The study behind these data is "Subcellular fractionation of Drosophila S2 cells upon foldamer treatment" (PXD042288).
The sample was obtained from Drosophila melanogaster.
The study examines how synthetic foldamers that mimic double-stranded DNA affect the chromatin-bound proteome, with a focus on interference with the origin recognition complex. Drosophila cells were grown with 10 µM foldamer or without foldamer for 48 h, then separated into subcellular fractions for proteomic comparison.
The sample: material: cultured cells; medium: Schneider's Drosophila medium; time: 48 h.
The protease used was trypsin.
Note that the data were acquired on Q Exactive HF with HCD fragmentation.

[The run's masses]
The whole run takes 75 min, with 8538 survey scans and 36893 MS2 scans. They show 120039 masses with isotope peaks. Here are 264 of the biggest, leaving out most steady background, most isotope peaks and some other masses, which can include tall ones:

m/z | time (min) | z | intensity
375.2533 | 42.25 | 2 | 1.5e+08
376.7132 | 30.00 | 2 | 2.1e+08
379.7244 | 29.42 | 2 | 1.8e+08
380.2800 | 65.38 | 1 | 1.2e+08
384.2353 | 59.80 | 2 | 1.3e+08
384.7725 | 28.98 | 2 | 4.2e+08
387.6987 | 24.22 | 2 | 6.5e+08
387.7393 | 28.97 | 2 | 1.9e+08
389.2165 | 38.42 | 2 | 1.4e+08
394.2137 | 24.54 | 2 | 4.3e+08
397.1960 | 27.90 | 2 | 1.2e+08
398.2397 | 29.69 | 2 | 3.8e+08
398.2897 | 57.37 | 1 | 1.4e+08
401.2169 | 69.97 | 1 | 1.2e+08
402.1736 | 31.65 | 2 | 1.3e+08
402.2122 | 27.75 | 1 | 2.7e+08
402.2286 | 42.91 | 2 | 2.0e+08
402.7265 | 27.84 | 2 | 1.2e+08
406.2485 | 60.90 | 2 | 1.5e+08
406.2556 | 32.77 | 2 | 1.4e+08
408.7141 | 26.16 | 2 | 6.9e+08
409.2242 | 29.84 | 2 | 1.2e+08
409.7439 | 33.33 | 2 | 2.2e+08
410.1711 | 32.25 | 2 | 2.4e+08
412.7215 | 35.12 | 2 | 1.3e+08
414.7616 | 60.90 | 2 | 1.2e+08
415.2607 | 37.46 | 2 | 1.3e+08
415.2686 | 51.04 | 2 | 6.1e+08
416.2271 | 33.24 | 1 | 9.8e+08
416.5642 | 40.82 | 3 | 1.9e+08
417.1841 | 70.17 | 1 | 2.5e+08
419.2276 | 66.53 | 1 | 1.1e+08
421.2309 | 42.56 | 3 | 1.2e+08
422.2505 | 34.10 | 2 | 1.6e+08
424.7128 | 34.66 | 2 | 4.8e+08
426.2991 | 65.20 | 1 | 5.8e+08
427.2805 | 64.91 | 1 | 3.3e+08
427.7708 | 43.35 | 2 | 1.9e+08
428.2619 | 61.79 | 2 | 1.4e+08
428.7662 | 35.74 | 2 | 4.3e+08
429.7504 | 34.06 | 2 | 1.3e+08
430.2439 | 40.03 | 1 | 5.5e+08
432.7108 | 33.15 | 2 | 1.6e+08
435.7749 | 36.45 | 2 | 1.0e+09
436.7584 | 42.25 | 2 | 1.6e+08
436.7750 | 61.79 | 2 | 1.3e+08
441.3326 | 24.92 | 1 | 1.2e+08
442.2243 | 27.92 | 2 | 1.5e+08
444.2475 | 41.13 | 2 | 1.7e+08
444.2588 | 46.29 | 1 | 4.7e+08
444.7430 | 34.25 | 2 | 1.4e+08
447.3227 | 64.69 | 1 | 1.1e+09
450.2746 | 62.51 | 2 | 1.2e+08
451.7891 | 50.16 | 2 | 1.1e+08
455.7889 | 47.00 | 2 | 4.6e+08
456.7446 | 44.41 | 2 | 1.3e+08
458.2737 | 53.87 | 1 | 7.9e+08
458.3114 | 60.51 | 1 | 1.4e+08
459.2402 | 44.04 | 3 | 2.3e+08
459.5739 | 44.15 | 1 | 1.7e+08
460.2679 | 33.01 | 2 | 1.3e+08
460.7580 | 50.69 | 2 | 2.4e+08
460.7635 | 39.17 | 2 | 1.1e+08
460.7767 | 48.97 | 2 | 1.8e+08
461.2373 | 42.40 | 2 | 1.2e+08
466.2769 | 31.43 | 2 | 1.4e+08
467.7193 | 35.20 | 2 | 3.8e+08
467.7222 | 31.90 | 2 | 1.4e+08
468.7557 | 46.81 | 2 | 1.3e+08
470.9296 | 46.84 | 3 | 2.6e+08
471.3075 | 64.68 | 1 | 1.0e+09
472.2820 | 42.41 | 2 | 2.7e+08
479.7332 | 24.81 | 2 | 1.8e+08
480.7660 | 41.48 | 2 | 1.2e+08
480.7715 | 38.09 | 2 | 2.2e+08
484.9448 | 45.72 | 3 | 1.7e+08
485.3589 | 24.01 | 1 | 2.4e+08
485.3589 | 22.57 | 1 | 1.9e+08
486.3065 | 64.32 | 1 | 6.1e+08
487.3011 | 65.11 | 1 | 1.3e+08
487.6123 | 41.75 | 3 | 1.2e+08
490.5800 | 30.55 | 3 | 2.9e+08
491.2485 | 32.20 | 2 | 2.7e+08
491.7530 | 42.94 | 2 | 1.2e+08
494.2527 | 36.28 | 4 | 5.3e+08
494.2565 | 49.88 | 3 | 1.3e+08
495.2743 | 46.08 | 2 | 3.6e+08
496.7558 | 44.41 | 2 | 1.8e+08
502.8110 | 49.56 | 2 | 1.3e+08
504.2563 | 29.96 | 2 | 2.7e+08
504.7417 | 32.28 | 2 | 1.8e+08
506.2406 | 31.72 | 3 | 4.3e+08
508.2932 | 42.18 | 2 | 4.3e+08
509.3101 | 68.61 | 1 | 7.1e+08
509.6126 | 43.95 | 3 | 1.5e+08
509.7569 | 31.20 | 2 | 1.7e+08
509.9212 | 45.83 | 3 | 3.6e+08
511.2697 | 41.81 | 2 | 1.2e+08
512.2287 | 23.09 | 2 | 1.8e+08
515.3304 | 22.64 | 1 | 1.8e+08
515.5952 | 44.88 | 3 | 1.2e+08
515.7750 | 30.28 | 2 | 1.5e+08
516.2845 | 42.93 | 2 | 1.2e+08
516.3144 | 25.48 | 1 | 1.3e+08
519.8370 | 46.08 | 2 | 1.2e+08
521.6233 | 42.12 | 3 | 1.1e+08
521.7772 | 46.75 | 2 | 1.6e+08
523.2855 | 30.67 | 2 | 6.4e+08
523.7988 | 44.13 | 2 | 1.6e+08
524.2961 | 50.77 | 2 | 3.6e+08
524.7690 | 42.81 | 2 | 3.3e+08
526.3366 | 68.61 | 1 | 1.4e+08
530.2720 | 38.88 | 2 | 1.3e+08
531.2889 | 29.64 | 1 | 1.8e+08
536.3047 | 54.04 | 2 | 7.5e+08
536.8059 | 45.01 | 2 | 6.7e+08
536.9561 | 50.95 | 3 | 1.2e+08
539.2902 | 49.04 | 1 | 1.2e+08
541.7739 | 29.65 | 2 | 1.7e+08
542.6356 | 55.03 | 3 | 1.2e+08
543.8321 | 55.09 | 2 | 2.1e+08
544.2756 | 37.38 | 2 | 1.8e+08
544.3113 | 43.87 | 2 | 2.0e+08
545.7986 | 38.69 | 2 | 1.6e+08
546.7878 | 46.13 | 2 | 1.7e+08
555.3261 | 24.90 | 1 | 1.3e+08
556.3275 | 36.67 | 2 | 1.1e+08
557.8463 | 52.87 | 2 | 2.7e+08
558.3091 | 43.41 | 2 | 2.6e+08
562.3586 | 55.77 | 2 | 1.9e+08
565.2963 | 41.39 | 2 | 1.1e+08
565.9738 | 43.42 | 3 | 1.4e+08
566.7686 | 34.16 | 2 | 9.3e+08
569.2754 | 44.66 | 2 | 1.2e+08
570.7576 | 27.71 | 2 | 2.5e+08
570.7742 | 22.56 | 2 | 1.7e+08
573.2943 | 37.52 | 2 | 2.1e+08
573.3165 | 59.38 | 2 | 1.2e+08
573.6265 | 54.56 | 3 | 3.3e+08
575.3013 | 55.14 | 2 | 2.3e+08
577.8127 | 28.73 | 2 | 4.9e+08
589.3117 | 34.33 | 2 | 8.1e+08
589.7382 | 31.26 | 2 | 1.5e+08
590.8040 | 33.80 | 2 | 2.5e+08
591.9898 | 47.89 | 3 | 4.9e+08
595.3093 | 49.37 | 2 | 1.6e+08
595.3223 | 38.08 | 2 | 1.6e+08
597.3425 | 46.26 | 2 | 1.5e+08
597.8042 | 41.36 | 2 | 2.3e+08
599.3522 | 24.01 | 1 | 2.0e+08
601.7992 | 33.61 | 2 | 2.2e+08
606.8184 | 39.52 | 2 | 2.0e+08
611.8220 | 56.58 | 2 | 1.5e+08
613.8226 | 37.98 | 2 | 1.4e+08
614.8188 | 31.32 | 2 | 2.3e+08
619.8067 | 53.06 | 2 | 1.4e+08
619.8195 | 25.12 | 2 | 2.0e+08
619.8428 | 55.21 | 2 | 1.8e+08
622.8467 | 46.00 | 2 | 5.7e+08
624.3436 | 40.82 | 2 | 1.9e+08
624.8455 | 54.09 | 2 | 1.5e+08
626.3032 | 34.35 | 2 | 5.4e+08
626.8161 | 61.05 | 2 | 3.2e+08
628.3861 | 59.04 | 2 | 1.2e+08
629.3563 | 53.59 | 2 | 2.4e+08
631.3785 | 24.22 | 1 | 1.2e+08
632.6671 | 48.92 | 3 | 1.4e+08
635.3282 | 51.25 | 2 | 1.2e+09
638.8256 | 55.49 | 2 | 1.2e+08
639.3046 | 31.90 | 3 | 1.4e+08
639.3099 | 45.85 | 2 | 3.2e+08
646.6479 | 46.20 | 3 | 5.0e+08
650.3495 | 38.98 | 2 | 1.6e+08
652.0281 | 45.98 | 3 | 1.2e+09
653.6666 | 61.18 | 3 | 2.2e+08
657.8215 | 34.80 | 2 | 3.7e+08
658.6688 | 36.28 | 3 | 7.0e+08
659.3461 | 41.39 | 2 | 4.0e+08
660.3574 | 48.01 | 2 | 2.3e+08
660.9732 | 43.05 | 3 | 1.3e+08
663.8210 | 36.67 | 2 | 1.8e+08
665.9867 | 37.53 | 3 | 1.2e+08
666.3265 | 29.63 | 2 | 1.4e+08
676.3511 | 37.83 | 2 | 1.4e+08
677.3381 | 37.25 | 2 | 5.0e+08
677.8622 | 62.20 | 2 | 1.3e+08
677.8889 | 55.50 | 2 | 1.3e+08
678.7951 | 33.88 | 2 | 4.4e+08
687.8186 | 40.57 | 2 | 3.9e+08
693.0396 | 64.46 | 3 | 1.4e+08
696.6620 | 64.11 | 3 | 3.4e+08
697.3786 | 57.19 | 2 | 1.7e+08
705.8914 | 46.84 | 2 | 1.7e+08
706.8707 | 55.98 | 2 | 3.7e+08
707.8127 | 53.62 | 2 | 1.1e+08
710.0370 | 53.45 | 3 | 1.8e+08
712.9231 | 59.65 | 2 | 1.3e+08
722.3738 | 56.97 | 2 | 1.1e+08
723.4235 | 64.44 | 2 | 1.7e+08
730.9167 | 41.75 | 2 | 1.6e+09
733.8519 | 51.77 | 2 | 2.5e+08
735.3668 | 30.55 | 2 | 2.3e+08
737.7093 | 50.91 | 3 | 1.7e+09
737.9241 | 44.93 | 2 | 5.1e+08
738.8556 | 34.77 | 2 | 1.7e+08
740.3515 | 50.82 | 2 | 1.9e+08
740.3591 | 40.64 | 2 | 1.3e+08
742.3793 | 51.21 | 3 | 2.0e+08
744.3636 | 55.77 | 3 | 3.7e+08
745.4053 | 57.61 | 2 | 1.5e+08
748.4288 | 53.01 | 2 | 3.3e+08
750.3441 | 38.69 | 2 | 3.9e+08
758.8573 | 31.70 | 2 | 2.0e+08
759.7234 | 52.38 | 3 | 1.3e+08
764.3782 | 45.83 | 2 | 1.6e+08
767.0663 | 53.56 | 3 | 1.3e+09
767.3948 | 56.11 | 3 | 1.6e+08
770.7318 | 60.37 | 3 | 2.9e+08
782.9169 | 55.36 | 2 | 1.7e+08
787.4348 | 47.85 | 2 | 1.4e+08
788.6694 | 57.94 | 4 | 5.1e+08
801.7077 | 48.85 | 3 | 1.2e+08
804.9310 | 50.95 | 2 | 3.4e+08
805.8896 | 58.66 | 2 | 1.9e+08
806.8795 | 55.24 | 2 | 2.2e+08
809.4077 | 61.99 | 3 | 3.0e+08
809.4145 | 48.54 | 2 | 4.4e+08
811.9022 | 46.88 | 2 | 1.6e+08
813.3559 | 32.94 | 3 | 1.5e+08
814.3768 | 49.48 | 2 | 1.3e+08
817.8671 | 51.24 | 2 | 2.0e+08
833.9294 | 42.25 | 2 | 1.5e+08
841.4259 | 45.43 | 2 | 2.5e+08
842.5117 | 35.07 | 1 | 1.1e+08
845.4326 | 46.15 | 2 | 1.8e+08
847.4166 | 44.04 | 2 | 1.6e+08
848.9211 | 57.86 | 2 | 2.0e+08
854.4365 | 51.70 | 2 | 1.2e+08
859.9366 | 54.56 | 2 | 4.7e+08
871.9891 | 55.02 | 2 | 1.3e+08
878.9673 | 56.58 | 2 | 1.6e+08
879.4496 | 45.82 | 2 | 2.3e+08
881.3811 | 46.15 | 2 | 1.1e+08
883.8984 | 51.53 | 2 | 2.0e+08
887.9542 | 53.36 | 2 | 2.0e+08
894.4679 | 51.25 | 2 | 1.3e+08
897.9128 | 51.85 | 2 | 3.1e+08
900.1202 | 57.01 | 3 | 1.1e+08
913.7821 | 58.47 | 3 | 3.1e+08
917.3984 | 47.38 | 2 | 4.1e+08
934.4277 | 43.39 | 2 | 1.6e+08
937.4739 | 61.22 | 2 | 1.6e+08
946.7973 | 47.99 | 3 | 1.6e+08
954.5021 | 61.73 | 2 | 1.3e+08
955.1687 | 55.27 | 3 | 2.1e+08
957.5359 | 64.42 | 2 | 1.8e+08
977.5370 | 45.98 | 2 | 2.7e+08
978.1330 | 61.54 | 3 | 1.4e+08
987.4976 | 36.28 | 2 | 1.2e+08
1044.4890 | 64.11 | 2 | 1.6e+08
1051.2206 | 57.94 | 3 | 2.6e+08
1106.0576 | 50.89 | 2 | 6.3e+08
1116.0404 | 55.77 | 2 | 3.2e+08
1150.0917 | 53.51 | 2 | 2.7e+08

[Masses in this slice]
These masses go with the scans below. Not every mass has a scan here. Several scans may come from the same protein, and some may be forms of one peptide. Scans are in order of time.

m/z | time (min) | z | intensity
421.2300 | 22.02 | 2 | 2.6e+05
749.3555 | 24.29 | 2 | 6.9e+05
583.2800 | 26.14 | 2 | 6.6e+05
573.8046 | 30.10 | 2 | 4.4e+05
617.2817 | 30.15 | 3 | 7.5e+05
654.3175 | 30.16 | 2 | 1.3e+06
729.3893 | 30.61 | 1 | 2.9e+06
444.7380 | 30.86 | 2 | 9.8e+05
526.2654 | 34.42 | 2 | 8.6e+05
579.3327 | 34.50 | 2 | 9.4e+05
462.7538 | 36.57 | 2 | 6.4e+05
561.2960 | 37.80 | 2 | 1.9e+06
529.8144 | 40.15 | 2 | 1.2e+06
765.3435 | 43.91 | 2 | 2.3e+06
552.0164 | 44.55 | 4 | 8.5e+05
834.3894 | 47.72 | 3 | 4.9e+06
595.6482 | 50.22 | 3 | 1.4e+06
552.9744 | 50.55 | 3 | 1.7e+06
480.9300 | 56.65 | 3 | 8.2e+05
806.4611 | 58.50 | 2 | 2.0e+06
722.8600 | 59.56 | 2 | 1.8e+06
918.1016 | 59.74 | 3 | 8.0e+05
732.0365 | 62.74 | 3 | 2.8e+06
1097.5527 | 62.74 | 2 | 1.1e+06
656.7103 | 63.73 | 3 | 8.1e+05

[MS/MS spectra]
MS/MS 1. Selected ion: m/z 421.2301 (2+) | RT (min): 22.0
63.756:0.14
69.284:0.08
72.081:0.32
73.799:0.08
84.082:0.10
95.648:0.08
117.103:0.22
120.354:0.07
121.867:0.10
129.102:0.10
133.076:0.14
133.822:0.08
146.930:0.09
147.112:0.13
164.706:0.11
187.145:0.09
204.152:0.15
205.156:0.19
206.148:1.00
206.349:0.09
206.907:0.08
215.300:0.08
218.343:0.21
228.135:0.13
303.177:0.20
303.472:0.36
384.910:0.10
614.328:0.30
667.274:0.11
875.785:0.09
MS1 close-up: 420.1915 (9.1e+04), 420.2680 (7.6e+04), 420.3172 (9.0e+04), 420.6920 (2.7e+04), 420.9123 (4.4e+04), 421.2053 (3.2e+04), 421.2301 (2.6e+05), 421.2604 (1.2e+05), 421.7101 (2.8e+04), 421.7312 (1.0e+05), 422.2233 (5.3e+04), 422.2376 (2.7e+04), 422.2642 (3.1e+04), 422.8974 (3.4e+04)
Labelled peaks: no ion series assigned
Ranked matches: unidentified

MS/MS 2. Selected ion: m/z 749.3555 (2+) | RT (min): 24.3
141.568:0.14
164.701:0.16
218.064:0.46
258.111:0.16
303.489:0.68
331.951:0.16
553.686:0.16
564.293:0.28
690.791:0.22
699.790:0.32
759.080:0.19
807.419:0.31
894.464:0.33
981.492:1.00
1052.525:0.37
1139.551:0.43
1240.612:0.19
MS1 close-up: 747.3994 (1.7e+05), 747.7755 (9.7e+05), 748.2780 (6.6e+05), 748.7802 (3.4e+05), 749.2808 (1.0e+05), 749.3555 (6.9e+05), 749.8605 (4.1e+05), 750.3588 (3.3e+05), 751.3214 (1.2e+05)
Labelled peaks:
mz,ion
564.293,y6
807.419,y9 +SGV
894.464,y10 +S
981.492,y11 +S
1052.525,y12 +A
1139.551,y13 +S
1240.612,y14 +T
258.111,b3 +AGE
Ranked matches:
  AGETSASSSGVSSATAK | 0.90
Source protein: Dual E2 ubiquitin-conjugating enzyme/E3 ubiquitin-protein ligase BIRC6 (Bruce, A0A0B4KG50)

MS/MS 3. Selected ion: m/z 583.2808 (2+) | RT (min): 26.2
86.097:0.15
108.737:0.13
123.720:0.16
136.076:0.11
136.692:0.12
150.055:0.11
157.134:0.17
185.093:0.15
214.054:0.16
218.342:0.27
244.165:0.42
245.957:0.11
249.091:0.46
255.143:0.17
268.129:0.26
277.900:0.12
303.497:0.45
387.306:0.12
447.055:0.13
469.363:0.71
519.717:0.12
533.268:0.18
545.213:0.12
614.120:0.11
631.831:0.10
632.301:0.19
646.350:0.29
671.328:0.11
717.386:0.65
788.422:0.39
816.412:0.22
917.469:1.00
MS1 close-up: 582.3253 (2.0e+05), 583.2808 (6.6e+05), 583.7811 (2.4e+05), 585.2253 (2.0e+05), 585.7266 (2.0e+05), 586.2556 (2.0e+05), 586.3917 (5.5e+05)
Labelled peaks:
mz,ion
533.268,y4
646.350,y5 +I
717.386,y6 +A
788.422,y7 +A
917.469,y8 +E
249.091,b2 +TM(ox)
185.093,b2-CH4SO
86.097,L/I immonium
Ranked matches:
  TM(ox)EAAIQETR | 0.99
Source protein: Dual E2 ubiquitin-conjugating enzyme/E3 ubiquitin-protein ligase BIRC6 (Bruce, A0A0B4KG50)

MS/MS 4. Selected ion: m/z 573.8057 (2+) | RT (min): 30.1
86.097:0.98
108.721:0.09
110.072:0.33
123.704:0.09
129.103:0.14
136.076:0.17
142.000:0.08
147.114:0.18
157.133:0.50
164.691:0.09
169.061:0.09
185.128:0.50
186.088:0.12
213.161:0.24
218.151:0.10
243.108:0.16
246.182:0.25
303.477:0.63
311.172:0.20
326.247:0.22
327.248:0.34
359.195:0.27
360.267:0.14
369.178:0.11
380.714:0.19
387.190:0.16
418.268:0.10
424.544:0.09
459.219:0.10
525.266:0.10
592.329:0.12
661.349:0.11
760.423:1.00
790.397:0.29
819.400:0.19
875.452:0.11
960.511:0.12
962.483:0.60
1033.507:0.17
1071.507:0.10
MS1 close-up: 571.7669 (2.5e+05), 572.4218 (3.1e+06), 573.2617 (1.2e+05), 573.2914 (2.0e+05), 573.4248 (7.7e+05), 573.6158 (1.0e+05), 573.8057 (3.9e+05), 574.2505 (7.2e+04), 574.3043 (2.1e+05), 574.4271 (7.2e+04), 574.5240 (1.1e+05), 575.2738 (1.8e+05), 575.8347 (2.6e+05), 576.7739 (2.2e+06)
Labelled peaks:
mz,ion
147.114,y1 +K
218.151,y2 +A
418.268,y4 +SL
592.329,y6 +SS
760.423,y8 +PA
380.714,y8++
875.452,y9 +D
962.483,y10 +S
185.128,b2 +IA
387.190,b4 +SD
129.103,y1-H2O
369.178,b4-H2O
157.133,a2
359.195,a4
86.097,L/I immonium
Ranked matches:
  IASDPASSSLAK | 0.99
Source protein: Dual E2 ubiquitin-conjugating enzyme/E3 ubiquitin-protein ligase BIRC6 (Bruce, A0A0B4KG50)

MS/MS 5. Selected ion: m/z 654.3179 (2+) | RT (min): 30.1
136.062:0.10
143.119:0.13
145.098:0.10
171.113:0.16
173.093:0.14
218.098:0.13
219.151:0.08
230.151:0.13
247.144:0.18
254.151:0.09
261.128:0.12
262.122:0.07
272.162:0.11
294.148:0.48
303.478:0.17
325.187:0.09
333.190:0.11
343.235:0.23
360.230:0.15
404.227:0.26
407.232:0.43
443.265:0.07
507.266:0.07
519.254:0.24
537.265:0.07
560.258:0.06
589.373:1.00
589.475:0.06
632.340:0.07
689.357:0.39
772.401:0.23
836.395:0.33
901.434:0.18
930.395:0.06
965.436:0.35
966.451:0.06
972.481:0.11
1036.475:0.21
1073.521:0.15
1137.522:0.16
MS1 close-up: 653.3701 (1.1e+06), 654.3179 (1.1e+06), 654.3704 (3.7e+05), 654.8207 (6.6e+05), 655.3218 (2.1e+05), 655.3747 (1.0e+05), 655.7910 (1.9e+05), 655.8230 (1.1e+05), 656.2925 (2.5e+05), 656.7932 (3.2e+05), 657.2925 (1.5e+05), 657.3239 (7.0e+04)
Labelled peaks:
mz,ion
333.190,y3 +GTR
404.227,y4 +A
519.254,y5 +D
632.340,y6 +L
689.357,y7 +G
836.395,y8 +M(ox)
965.436,y9 +E
1036.475,y10 +A
1137.522,y11 +T
171.113,b2 +VA
272.162,b3 +T
772.401,y8-CH4SO
972.481,y10-CH4SO
1073.521,y11-CH4SO
560.258,y11-H2O++
254.151,b3-H2O
325.187,b4-H2O
143.119,a2
Ranked matches:
  VATAEM(ox)GLDAGTR | 0.99
Source protein: Serine/threonine-protein kinase RIO3 (Dmel\CG3008, Q9VR42)

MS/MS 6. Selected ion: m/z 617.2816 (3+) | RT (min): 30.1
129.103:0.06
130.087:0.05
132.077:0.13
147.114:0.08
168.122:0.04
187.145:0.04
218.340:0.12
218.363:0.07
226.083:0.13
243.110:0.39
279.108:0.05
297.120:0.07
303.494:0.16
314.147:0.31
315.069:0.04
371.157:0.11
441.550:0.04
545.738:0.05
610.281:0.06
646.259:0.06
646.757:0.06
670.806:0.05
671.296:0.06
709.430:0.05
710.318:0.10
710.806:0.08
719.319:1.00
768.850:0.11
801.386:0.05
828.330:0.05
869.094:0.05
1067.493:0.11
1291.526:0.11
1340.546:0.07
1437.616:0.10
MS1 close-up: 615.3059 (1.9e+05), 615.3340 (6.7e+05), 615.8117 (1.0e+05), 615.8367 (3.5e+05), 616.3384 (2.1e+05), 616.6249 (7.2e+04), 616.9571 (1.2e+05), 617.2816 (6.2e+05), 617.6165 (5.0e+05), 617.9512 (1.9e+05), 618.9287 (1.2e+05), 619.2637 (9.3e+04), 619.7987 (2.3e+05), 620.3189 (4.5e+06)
Labelled peaks:
mz,ion
147.114,y1 +K
610.281,y5
1067.493,y9
1340.546,y12 +GTD
1437.616,y13 +P
719.319,y13++
768.850,y14++ +V
243.110,b2 +NQ
314.147,b3 +A
129.103,y1-H2O
130.087,y1-NH3
710.318,y13-H2O++
710.806,y13-NH3++
226.083,b2-NH3
297.120,b3-NH3
371.157,internal PGTD
Ranked matches:
  NQAVPGTDGERDSNFDK | 0.90
Source protein: Dual E2 ubiquitin-conjugating enzyme/E3 ubiquitin-protein ligase BIRC6 (Bruce, A0A0B4KG50)

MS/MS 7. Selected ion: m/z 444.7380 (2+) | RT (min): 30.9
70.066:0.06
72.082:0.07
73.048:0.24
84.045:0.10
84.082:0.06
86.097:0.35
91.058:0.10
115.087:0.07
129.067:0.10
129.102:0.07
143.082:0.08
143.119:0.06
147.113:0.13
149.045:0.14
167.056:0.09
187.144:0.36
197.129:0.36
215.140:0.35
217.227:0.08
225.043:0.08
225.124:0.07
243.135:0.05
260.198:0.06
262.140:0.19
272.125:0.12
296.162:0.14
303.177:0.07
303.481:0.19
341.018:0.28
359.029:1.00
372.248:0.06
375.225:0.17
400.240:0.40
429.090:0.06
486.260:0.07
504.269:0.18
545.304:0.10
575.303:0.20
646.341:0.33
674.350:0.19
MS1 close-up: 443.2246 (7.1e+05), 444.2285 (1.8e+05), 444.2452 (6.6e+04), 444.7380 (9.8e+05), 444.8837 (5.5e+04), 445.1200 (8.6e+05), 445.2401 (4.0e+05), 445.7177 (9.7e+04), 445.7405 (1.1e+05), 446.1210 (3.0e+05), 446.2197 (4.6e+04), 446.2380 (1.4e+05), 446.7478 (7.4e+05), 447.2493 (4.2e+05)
Labelled peaks:
mz,ion
147.113,y1 +K
262.140,y2 +D
375.225,y3 +I
504.269,y4 +E
575.303,y5 +A
646.341,y6 +A
243.135,b2 +EI
129.102,y1-H2O
486.260,y4-H2O
225.124,b2-H2O
296.162,b3-H2O
215.140,a2
272.125,internal AAE
84.045,E-H2O immonium
84.082,K-NH3 immonium
86.097,L/I immonium
Ranked matches:
  EIAAEIDK | 0.99
Source protein: Dual E2 ubiquitin-conjugating enzyme/E3 ubiquitin-protein ligase BIRC6 (Bruce, A0A0B4KG50)

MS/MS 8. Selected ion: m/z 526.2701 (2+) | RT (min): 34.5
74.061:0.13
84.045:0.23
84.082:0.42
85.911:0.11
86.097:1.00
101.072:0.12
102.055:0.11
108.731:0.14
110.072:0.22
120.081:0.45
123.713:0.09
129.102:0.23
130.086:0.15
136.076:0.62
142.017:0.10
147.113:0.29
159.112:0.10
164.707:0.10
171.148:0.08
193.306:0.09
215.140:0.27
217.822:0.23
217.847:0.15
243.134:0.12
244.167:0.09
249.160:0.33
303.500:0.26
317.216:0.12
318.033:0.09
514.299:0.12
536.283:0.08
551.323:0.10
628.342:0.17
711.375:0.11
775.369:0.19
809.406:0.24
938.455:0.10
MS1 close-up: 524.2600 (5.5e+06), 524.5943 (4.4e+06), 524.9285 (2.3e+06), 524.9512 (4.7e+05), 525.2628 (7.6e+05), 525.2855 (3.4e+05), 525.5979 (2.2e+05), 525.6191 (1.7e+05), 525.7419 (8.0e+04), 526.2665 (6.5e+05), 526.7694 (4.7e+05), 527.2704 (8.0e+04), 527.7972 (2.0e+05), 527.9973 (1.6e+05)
Labelled peaks:
mz,ion
147.113,y1 +K
551.323,y4 +YQL
809.406,y6 +EE
938.455,y7 +E
243.134,b2 +LE
129.102,y1-H2O
130.086,y1-NH3
215.140,a2
84.045,E-H2O immonium
84.082,K-NH3 immonium
86.097,L/I immonium
101.072,Q immonium
102.055,E immonium
136.076,Y immonium
Ranked matches:
  LEEEYQLK | 0.75
Source protein: GM08665p (l(2)k14505, Q8T3M6), if the peptide is right

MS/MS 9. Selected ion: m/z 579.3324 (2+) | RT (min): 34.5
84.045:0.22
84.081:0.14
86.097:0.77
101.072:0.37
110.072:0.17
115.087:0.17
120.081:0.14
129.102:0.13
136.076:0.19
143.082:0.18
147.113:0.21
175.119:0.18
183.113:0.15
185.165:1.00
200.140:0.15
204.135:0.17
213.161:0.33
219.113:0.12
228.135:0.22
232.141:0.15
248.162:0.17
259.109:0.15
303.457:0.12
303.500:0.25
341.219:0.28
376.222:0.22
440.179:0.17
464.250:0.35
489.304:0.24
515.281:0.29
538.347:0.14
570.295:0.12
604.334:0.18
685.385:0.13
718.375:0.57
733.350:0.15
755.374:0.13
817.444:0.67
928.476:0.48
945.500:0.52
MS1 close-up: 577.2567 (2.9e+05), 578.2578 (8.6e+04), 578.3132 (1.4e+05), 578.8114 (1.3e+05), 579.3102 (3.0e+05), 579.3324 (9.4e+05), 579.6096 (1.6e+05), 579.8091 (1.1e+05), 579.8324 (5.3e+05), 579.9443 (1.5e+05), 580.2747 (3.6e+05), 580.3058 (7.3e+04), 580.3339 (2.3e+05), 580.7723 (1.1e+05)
Labelled peaks:
mz,ion
147.113,y1 +K
248.162,y2 +T
376.222,y3 +Q
489.304,y4 +I
604.334,y5 +D
718.375,y6 +N
817.444,y7 +V
945.500,y8 +Q
213.161,b2 +LV
341.219,b3 +Q
129.102,y1-H2O
928.476,y8-NH3
464.250,y8-H2O++
185.165,a2
200.140,internal VQ-CO
228.135,internal VQ
84.045,Q-NH3 immonium
84.081,K-NH3 immonium
86.097,L/I immonium
101.072,Q immonium
Ranked matches:
  LVQVNDIQTK | 0.99
Source protein: Dual E2 ubiquitin-conjugating enzyme/E3 ubiquitin-protein ligase BIRC6 (Bruce, A0A0B4KG50)

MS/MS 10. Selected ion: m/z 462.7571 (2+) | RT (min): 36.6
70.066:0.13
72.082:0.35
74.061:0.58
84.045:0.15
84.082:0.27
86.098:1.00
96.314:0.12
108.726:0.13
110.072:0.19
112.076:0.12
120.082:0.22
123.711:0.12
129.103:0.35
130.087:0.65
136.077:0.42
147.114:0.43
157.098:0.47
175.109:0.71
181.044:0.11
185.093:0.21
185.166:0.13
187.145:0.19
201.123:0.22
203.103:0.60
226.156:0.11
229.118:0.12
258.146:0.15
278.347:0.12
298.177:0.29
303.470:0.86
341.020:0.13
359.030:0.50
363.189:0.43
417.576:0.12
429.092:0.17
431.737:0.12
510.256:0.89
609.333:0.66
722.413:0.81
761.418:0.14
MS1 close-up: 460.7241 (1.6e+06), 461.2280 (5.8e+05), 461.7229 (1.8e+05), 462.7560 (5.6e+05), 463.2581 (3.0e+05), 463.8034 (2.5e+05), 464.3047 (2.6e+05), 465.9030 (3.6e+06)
Labelled peaks:
mz,ion
147.114,y1 +K
363.189,y3 +SE
510.256,y4 +F
609.333,y5 +V
722.413,y6 +L
203.103,b2 +TT
129.103,y1-H2O
130.087,y1-NH3
258.146,y2-H2O
185.093,b2-H2O
298.177,b3-H2O
74.061,a1
175.109,a2
72.082,V immonium
84.045,E-H2O immonium
84.082,K-NH3 immonium
86.098,L/I immonium
120.082,F immonium
Ranked matches:
  TTLVFSEK | 0.99
Source protein: Dual E2 ubiquitin-conjugating enzyme/E3 ubiquitin-protein ligase BIRC6 (Bruce, A0A0B4KG50)

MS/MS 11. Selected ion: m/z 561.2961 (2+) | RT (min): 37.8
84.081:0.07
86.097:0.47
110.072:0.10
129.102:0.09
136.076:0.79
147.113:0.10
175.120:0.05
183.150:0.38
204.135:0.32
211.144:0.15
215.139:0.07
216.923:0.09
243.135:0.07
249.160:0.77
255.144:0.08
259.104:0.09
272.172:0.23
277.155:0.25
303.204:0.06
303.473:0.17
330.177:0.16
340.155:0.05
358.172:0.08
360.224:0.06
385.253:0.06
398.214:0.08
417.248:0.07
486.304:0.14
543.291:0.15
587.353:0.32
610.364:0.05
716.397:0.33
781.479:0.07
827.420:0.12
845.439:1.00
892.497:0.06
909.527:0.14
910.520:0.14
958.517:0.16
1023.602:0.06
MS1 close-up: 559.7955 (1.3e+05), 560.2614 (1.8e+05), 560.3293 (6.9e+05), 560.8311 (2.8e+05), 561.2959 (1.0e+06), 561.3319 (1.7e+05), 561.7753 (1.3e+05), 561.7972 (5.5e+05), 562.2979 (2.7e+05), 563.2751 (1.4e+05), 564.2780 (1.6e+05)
Labelled peaks:
mz,ion
175.120,y1 +R
272.172,y2 +P
385.253,y3 +I
486.304,y4 +T
587.353,y5 +T
716.397,y6 +E
845.439,y7 +E
958.517,y8 +L
277.155,b2 +YL
255.144,y2-NH3
827.420,y7-H2O
249.160,a2
183.150,internal IP-CO
211.144,internal IP
215.139,internal TI
243.135,internal LE
86.097,L/I immonium
136.076,Y immonium
Ranked matches:
  YLEETTIPR | 0.99
Source protein: Dual E2 ubiquitin-conjugating enzyme/E3 ubiquitin-protein ligase BIRC6 (Bruce, A0A0B4KG50)

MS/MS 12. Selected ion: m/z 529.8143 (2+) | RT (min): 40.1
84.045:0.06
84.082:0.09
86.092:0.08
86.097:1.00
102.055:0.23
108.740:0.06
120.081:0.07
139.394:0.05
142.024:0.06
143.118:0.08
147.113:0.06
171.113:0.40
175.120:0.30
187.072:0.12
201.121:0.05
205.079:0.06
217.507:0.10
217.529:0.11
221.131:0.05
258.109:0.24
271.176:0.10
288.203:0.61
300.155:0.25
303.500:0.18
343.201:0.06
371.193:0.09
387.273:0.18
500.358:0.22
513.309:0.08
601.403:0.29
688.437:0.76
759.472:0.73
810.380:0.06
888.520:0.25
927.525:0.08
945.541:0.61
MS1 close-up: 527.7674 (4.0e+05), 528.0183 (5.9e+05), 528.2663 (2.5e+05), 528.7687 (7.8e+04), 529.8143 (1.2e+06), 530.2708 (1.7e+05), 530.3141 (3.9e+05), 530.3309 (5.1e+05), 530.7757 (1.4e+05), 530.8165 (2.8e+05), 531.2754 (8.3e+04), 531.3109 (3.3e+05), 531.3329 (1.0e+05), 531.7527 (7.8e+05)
Labelled peaks:
mz,ion
175.120,y1 +R
288.203,y2 +L
387.273,y3 +V
500.358,y4 +I
688.437,y6 +TS
759.472,y7 +A
888.520,y8 +E
171.113,b2 +AV
300.155,b3 +E
371.193,b4 +A
271.176,y2-NH3
143.118,a2
343.201,a4
84.045,E-H2O immonium
86.097,L/I immonium
102.055,E immonium
Ranked matches:
  AVEATSIVLR | 0.40
  AEVATSIVLR | 0.35
Two adjacent residues could be the other way round.

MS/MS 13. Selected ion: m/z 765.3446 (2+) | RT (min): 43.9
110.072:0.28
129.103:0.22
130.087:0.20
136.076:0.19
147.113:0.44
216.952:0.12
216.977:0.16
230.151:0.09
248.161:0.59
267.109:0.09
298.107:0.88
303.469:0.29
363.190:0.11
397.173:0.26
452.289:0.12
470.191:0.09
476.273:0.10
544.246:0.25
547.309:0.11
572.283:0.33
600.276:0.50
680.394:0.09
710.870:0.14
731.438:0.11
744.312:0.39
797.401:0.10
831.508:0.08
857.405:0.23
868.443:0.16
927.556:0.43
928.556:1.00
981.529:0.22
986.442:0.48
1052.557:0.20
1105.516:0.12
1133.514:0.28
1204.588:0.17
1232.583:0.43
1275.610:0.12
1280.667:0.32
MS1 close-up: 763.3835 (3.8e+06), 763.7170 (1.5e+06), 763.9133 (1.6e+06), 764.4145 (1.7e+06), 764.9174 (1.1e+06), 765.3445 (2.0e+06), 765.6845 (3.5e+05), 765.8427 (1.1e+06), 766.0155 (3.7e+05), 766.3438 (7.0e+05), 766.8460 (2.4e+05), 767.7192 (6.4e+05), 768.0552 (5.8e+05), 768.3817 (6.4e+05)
Labelled peaks: no ion series assigned
Ranked matches: none found

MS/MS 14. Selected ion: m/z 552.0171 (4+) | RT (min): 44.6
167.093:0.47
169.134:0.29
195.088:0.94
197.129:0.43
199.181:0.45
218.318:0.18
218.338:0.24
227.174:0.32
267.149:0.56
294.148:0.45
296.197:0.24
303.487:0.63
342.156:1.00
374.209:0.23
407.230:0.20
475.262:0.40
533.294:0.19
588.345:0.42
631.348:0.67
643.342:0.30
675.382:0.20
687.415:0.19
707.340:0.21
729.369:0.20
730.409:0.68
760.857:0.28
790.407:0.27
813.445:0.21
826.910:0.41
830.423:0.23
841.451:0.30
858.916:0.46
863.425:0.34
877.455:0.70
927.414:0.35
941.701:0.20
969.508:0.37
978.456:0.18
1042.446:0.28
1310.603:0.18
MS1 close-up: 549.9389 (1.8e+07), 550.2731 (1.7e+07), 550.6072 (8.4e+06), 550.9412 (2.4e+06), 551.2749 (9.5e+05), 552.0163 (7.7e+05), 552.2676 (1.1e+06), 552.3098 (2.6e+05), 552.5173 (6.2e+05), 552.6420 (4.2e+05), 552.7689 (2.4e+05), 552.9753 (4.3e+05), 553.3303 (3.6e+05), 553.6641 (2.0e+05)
Labelled peaks:
mz,ion
294.148,y2 +M(ox)K
407.230,y3 +L
707.340,y6 +GDQ
927.414,y8 +GY
1042.446,y9 +D
760.857,y13++
858.916,y15++ +PV
643.342,y6-CH4SO
863.425,y8-CH4SO
978.456,y9-CH4SO
267.149,a2
Ranked matches:
  FFGHPVVLEHDGYGDQLM(ox)K | 0.90
Source protein: Dual E2 ubiquitin-conjugating enzyme/E3 ubiquitin-protein ligase BIRC6 (Bruce, A0A0B4KG50)

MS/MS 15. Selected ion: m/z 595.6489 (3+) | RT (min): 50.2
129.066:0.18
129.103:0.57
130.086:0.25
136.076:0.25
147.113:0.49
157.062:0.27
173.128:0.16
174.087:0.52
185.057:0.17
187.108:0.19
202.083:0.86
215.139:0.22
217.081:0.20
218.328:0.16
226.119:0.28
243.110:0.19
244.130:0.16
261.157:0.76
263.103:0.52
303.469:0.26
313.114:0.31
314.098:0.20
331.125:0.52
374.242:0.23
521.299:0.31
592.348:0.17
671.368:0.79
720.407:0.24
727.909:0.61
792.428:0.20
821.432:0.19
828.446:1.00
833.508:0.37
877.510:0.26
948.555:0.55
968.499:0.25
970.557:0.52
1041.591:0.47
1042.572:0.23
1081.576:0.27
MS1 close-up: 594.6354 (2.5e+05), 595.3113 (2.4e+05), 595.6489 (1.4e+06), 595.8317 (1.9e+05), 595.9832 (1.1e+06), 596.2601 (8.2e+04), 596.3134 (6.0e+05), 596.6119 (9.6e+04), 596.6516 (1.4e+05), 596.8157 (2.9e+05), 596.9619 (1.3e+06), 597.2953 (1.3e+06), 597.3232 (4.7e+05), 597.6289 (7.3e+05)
Labelled peaks:
mz,ion
147.113,y1 +K
261.157,y2 +N
374.242,y3 +I
592.348,y5 +AF
720.407,y6 +Q
970.557,y8 +HL
1041.591,y9 +A
671.368,y12++ +SNV
727.909,y13++ +L
792.428,y14++ +E
202.083,b2 +NS
331.125,b3 +E
129.103,y1-H2O
130.086,y1-NH3
244.130,y2-NH3
185.057,b2-NH3
313.114,b3-H2O
314.098,b3-NH3
174.087,a2
217.081,internal SE
Ranked matches:
  NSELSNVAHLQAFINK | 0.99
Source protein: Dual E2 ubiquitin-conjugating enzyme/E3 ubiquitin-protein ligase BIRC6 (Bruce, A0A0B4KG50)

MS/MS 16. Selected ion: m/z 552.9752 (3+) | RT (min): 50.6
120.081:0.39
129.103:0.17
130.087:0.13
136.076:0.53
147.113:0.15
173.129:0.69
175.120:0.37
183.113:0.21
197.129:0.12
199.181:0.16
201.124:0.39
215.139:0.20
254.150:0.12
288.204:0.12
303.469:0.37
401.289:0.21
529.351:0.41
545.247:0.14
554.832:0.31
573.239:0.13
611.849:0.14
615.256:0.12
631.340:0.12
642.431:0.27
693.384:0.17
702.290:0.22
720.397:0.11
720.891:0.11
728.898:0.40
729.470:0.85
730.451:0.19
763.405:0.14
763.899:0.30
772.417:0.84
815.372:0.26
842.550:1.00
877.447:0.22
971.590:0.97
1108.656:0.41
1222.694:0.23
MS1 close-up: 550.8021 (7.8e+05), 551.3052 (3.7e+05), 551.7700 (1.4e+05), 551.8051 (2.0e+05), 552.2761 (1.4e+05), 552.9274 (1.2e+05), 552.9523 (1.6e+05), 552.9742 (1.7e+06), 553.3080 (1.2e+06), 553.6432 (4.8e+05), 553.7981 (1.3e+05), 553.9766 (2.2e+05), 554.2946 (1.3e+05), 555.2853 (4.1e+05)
Labelled peaks:
mz,ion
175.120,y1 +R
288.204,y2 +L
401.289,y3 +L
529.351,y4 +Q
642.431,y5 +L
729.470,y6 +S
842.550,y7 +I
971.590,y8 +E
1108.656,y9 +H
554.832,y9++
1222.694,y10 +N
611.849,y10++
693.384,y11++ +Y
728.898,y12++ +A
772.417,y13++ +S
201.124,b2 +LS
815.372,b7
720.397,y12-NH3++
763.405,y13-H2O++
763.899,y13-NH3++
183.113,b2-H2O
254.150,b3-H2O
173.129,a2
136.076,Y immonium
Ranked matches:
  LSAYNHEISLQLLR | 0.99
Source protein: Dual E2 ubiquitin-conjugating enzyme/E3 ubiquitin-protein ligase BIRC6 (Bruce, A0A0B4KG50)

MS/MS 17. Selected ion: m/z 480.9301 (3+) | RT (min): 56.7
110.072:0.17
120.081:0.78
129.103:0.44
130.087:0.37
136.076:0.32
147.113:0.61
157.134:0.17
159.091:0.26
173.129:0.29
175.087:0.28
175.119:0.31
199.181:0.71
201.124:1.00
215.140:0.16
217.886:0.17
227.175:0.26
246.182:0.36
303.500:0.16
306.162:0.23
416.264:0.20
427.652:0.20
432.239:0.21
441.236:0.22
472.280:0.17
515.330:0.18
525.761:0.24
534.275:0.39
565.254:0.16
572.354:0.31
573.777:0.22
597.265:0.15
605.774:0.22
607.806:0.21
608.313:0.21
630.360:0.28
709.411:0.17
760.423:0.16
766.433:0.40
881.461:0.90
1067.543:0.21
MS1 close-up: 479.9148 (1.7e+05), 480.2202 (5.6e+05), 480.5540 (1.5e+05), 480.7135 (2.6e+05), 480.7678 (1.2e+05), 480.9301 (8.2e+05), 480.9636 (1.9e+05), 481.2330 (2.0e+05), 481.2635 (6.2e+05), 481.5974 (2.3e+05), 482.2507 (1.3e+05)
Labelled peaks:
mz,ion
175.119,y1 +R
572.354,y5
709.411,y6 +H
766.433,y7 +G
881.461,y8 +D
441.236,y8++
1067.543,y9 +W
534.275,y9++
607.806,y10++ +F
227.175,b2 +IL
525.761,y9-NH3++
199.181,a2
110.072,H immonium
120.081,F immonium
159.091,W immonium
608.313,y10++ 13C
Ranked matches:
  ILFWDGHNLGLR | 0.99
Source protein: Dual E2 ubiquitin-conjugating enzyme/E3 ubiquitin-protein ligase BIRC6 (Bruce, A0A0B4KG50)

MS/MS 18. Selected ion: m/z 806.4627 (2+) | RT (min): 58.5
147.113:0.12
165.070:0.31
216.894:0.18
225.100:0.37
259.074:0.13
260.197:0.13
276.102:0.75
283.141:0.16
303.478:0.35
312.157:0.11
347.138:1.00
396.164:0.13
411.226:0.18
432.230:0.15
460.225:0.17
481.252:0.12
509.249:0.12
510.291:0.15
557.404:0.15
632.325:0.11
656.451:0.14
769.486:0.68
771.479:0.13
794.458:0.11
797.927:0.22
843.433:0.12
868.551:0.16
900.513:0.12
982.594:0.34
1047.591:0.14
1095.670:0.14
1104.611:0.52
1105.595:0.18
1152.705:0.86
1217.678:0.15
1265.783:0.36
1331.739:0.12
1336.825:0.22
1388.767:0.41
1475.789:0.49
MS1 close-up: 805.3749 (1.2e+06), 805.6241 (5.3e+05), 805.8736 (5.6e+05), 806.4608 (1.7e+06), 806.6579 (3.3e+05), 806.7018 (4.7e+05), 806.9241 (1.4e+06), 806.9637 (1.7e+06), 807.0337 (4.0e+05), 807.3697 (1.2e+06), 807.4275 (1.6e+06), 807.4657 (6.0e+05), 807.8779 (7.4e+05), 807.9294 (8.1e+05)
Labelled peaks:
mz,ion
147.113,y1 +K
260.197,y2 +L
557.404,y5 +VVV
769.486,y7 +PD
868.551,y8 +V
982.594,y9 +N
1095.670,y10 +L
1152.705,y11 +G
1265.783,y12 +I
1336.825,y13 +A
276.102,b2 +M(ox)Q
347.138,b3 +A
460.225,b4 +I
843.433,b8
259.074,b2-NH3
283.141,b3-CH4SO
432.230,a4
312.157,internal VPD
411.226,internal VPDV
510.291,internal PDVVV
Ranked matches:
  M(ox)QAIGLNVPDVVVLK | 0.99
Source protein: Serine/threonine-protein kinase RIO3 (Dmel\CG3008, Q9VR42)
Probably co-isolated: HSGNIGFEDILAIAR (2+, m/z 806.93): b2 225.100, b4 396.164, b5 509.249, y8 900.513, y9 1047.591, y10 1104.611, y12 1331.739, y14 1475.789

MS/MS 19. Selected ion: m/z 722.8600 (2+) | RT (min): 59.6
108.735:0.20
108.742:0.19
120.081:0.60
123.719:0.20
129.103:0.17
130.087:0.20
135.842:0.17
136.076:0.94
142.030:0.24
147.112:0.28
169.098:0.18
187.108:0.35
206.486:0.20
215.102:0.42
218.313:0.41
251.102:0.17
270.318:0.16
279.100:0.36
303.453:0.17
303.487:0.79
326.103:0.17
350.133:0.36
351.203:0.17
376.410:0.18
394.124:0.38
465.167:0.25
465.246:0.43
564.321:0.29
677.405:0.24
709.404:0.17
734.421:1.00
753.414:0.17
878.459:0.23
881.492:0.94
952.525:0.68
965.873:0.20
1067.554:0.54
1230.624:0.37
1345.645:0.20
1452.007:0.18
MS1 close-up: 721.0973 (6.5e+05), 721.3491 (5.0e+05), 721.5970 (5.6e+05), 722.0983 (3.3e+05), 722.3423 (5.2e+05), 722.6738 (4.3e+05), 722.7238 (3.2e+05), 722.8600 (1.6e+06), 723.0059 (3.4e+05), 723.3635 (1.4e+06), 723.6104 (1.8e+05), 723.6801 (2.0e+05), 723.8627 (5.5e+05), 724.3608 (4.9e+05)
Labelled peaks:
mz,ion
147.112,y1 +K
351.203,y3 +GF
465.246,y4 +N
564.321,y5 +V
677.405,y6 +L
734.421,y7 +G
881.492,y8 +F
952.525,y9 +A
1067.554,y10 +D
1230.624,y11 +Y
1345.645,y12 +D
215.102,b2 +VD
129.103,y1-H2O
130.087,y1-NH3
187.108,a2
251.102,internal DY-CO
279.100,internal DY
350.133,internal YDA
394.124,internal DYD
120.081,F immonium
136.076,Y immonium
Ranked matches:
  VDYDAFGLVNGFK | 0.99
Source protein: Dual E2 ubiquitin-conjugating enzyme/E3 ubiquitin-protein ligase BIRC6 (Bruce, A0A0B4KG50)

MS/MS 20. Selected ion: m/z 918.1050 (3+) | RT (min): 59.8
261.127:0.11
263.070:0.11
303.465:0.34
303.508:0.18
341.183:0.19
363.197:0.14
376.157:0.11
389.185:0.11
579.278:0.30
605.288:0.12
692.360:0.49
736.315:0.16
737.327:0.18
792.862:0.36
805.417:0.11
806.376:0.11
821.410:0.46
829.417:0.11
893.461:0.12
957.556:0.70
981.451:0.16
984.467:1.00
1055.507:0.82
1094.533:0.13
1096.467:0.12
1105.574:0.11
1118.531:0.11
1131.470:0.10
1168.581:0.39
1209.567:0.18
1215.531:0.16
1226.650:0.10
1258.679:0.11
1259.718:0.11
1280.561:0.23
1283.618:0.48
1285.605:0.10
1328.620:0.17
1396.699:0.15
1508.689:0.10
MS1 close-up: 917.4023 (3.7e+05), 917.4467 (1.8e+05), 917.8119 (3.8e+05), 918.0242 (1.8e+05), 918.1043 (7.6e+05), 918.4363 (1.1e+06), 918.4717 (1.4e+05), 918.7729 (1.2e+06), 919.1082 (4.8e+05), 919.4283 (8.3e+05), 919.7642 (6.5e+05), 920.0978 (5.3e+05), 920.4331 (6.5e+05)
Labelled peaks:
mz,ion
363.197,y3 +TSR
579.278,y5 +TD
692.360,y6 +L
821.410,y7 +E
984.467,y8 +Y
1055.507,y9 +A
1168.581,y10 +L
1283.618,y11 +D
1396.699,y12 +L
981.451,b9
1094.533,b10 +L
1209.567,b11 +D
605.288,b11++
792.862,b14++ +M(ox)LD
261.127,internal M(ox)L
263.070,internal DM(ox)
341.183,internal PDK
376.157,internal LDM(ox)
Ranked matches:
  LPDKPGDEELDM(ox)LDLAYELTDTSR | 0.99
Source protein: Adrenodoxin-like protein 2, mitochondrial (Fdx2, Q8SZA8)

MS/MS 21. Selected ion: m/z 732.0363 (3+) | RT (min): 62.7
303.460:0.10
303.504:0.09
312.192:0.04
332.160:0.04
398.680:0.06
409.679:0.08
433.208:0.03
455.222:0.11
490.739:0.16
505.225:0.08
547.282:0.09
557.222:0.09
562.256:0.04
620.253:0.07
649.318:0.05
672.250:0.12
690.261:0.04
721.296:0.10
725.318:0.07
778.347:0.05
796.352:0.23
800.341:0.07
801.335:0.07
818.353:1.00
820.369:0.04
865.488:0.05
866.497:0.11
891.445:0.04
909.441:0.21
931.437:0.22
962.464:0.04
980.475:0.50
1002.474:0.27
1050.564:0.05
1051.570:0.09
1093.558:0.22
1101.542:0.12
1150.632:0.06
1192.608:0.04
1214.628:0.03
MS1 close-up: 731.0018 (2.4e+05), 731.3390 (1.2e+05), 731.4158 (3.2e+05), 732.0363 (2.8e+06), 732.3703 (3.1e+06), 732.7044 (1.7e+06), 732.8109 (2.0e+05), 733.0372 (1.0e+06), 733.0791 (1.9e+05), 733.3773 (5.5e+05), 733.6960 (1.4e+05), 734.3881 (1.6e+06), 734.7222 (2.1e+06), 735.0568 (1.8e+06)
Labelled peaks:
mz,ion
505.225,y4
620.253,y5 +D
721.296,y6 +T
818.353,y7 +P
409.679,y7++
931.437,y8 +L
1002.474,y9 +A
1101.542,y10 +V
1214.628,y11 +L
332.160,b3 +PYA
433.208,b4 +T
562.256,b5 +E
725.318,b6 +Y
796.352,b7 +A
909.441,b8 +L
980.475,b9 +A
1093.558,b10 +L
800.341,y7-H2O
801.335,y7-NH3
778.347,b7-H2O
962.464,b9-H2O
312.192,internal LPT
557.222,internal PTDNE
672.250,internal PTDNED
Ranked matches:
  PYATEYALALVALPTDNEDK | 0.90

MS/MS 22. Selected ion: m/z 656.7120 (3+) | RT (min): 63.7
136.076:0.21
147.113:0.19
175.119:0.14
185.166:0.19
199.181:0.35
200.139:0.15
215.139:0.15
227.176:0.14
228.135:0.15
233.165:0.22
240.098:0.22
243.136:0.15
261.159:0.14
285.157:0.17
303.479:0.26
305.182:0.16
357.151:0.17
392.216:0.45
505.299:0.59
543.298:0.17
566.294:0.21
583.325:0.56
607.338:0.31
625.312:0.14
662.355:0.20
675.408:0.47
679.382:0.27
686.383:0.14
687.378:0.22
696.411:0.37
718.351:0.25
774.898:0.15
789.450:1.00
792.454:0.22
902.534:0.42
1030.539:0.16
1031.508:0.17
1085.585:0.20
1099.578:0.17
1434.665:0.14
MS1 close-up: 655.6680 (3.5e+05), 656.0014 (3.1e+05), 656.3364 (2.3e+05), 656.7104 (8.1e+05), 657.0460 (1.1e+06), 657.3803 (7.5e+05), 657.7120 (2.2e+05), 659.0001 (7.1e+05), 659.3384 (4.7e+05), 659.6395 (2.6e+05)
Labelled peaks:
mz,ion
147.113,y1 +K
305.182,y3 +TG
392.216,y4 +S
505.299,y5 +I
675.408,y7 +GI
789.450,y8 +N
902.534,y9 +I
227.176,b2 +LI
583.325,b5 +NNQ
696.411,b6 +I
566.294,b5-NH3
679.382,b6-NH3
792.454,b7-NH3
199.181,a2
200.139,internal IN-CO
215.139,internal LE-CO
228.135,internal IN
243.136,internal LE
285.157,internal ING
357.151,internal NNQ
Ranked matches:
  LINNQILEQINGIISTGK | 0.99
Source protein: Serine/threonine-protein kinase RIO3 (Dmel\CG3008, Q9VR42)

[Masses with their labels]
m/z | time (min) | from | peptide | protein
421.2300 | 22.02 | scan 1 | unlabelled | -
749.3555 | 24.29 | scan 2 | AGETSASSSGVSSATAK | Bruce
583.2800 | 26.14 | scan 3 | TM(ox)EAAIQETR | Bruce
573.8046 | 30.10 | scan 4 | IASDPASSSLAK | Bruce
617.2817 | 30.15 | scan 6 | NQAVPGTDGERDSNFDK | Bruce
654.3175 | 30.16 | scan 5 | VATAEM(ox)GLDAGTR | Serine/threonine-protein kinase RIO3 (Q9VR42)
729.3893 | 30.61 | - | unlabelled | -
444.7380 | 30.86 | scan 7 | EIAAEIDK | Bruce
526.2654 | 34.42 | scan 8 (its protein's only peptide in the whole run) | LEEEYQLK (uncertain) | GM08665p (Q8T3M6), if the peptide is right (rests on one peptide)
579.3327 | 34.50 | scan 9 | LVQVNDIQTK | Bruce
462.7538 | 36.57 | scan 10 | TTLVFSEK | Bruce
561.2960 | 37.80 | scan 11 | YLEETTIPR | Bruce
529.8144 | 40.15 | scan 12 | AVEATSIVLR (only a guess) | -
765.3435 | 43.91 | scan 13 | unlabelled | -
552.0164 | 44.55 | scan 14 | FFGHPVVLEHDGYGDQLM(ox)K | Bruce
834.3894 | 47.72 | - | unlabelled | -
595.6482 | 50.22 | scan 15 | NSELSNVAHLQAFINK | Bruce
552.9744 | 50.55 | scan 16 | LSAYNHEISLQLLR | Bruce
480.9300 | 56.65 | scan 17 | ILFWDGHNLGLR | Bruce
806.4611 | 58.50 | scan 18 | M(ox)QAIGLNVPDVVVLK | Serine/threonine-protein kinase RIO3 (Q9VR42)
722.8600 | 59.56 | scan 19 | VDYDAFGLVNGFK | Bruce
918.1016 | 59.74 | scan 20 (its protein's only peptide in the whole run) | LPDKPGDEELDM(ox)LDLAYELTDTSR | Fdx2 (rests on one peptide)
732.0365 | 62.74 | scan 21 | PYATEYALALVALPTDNEDK | -
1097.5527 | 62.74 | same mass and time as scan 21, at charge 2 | PYATEYALALVALPTDNEDK | -
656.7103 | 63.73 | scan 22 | LINNQILEQINGIISTGK | Serine/threonine-protein kinase RIO3 (Q9VR42)

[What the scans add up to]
- Scans 2, 3, 4, 6, 7, 9, 10, 11, 14, 15, 16, 17 and 19: 13 peptides of Dual E2 ubiquitin-conjugating enzyme/E3 ubiquitin-protein ligase BIRC6 (Bruce, A0A0B4KG50). These scans cover residues 89-100, 1351-1362, 1514-1521, 1690-1702, 1893-1902, 1940-1958, 2001-2016, 2387-2403, 2514-2523, 3090-3098, 3466-3479, 3952-3968 and 4145-4152 of its 4976 residues.
- Scans 5, 18 and 22: 3 peptides of Serine/threonine-protein kinase RIO3 (Dmel\CG3008, Q9VR42). These scans cover residues 251-263, 269-286 and 374-388 of its 603 residues.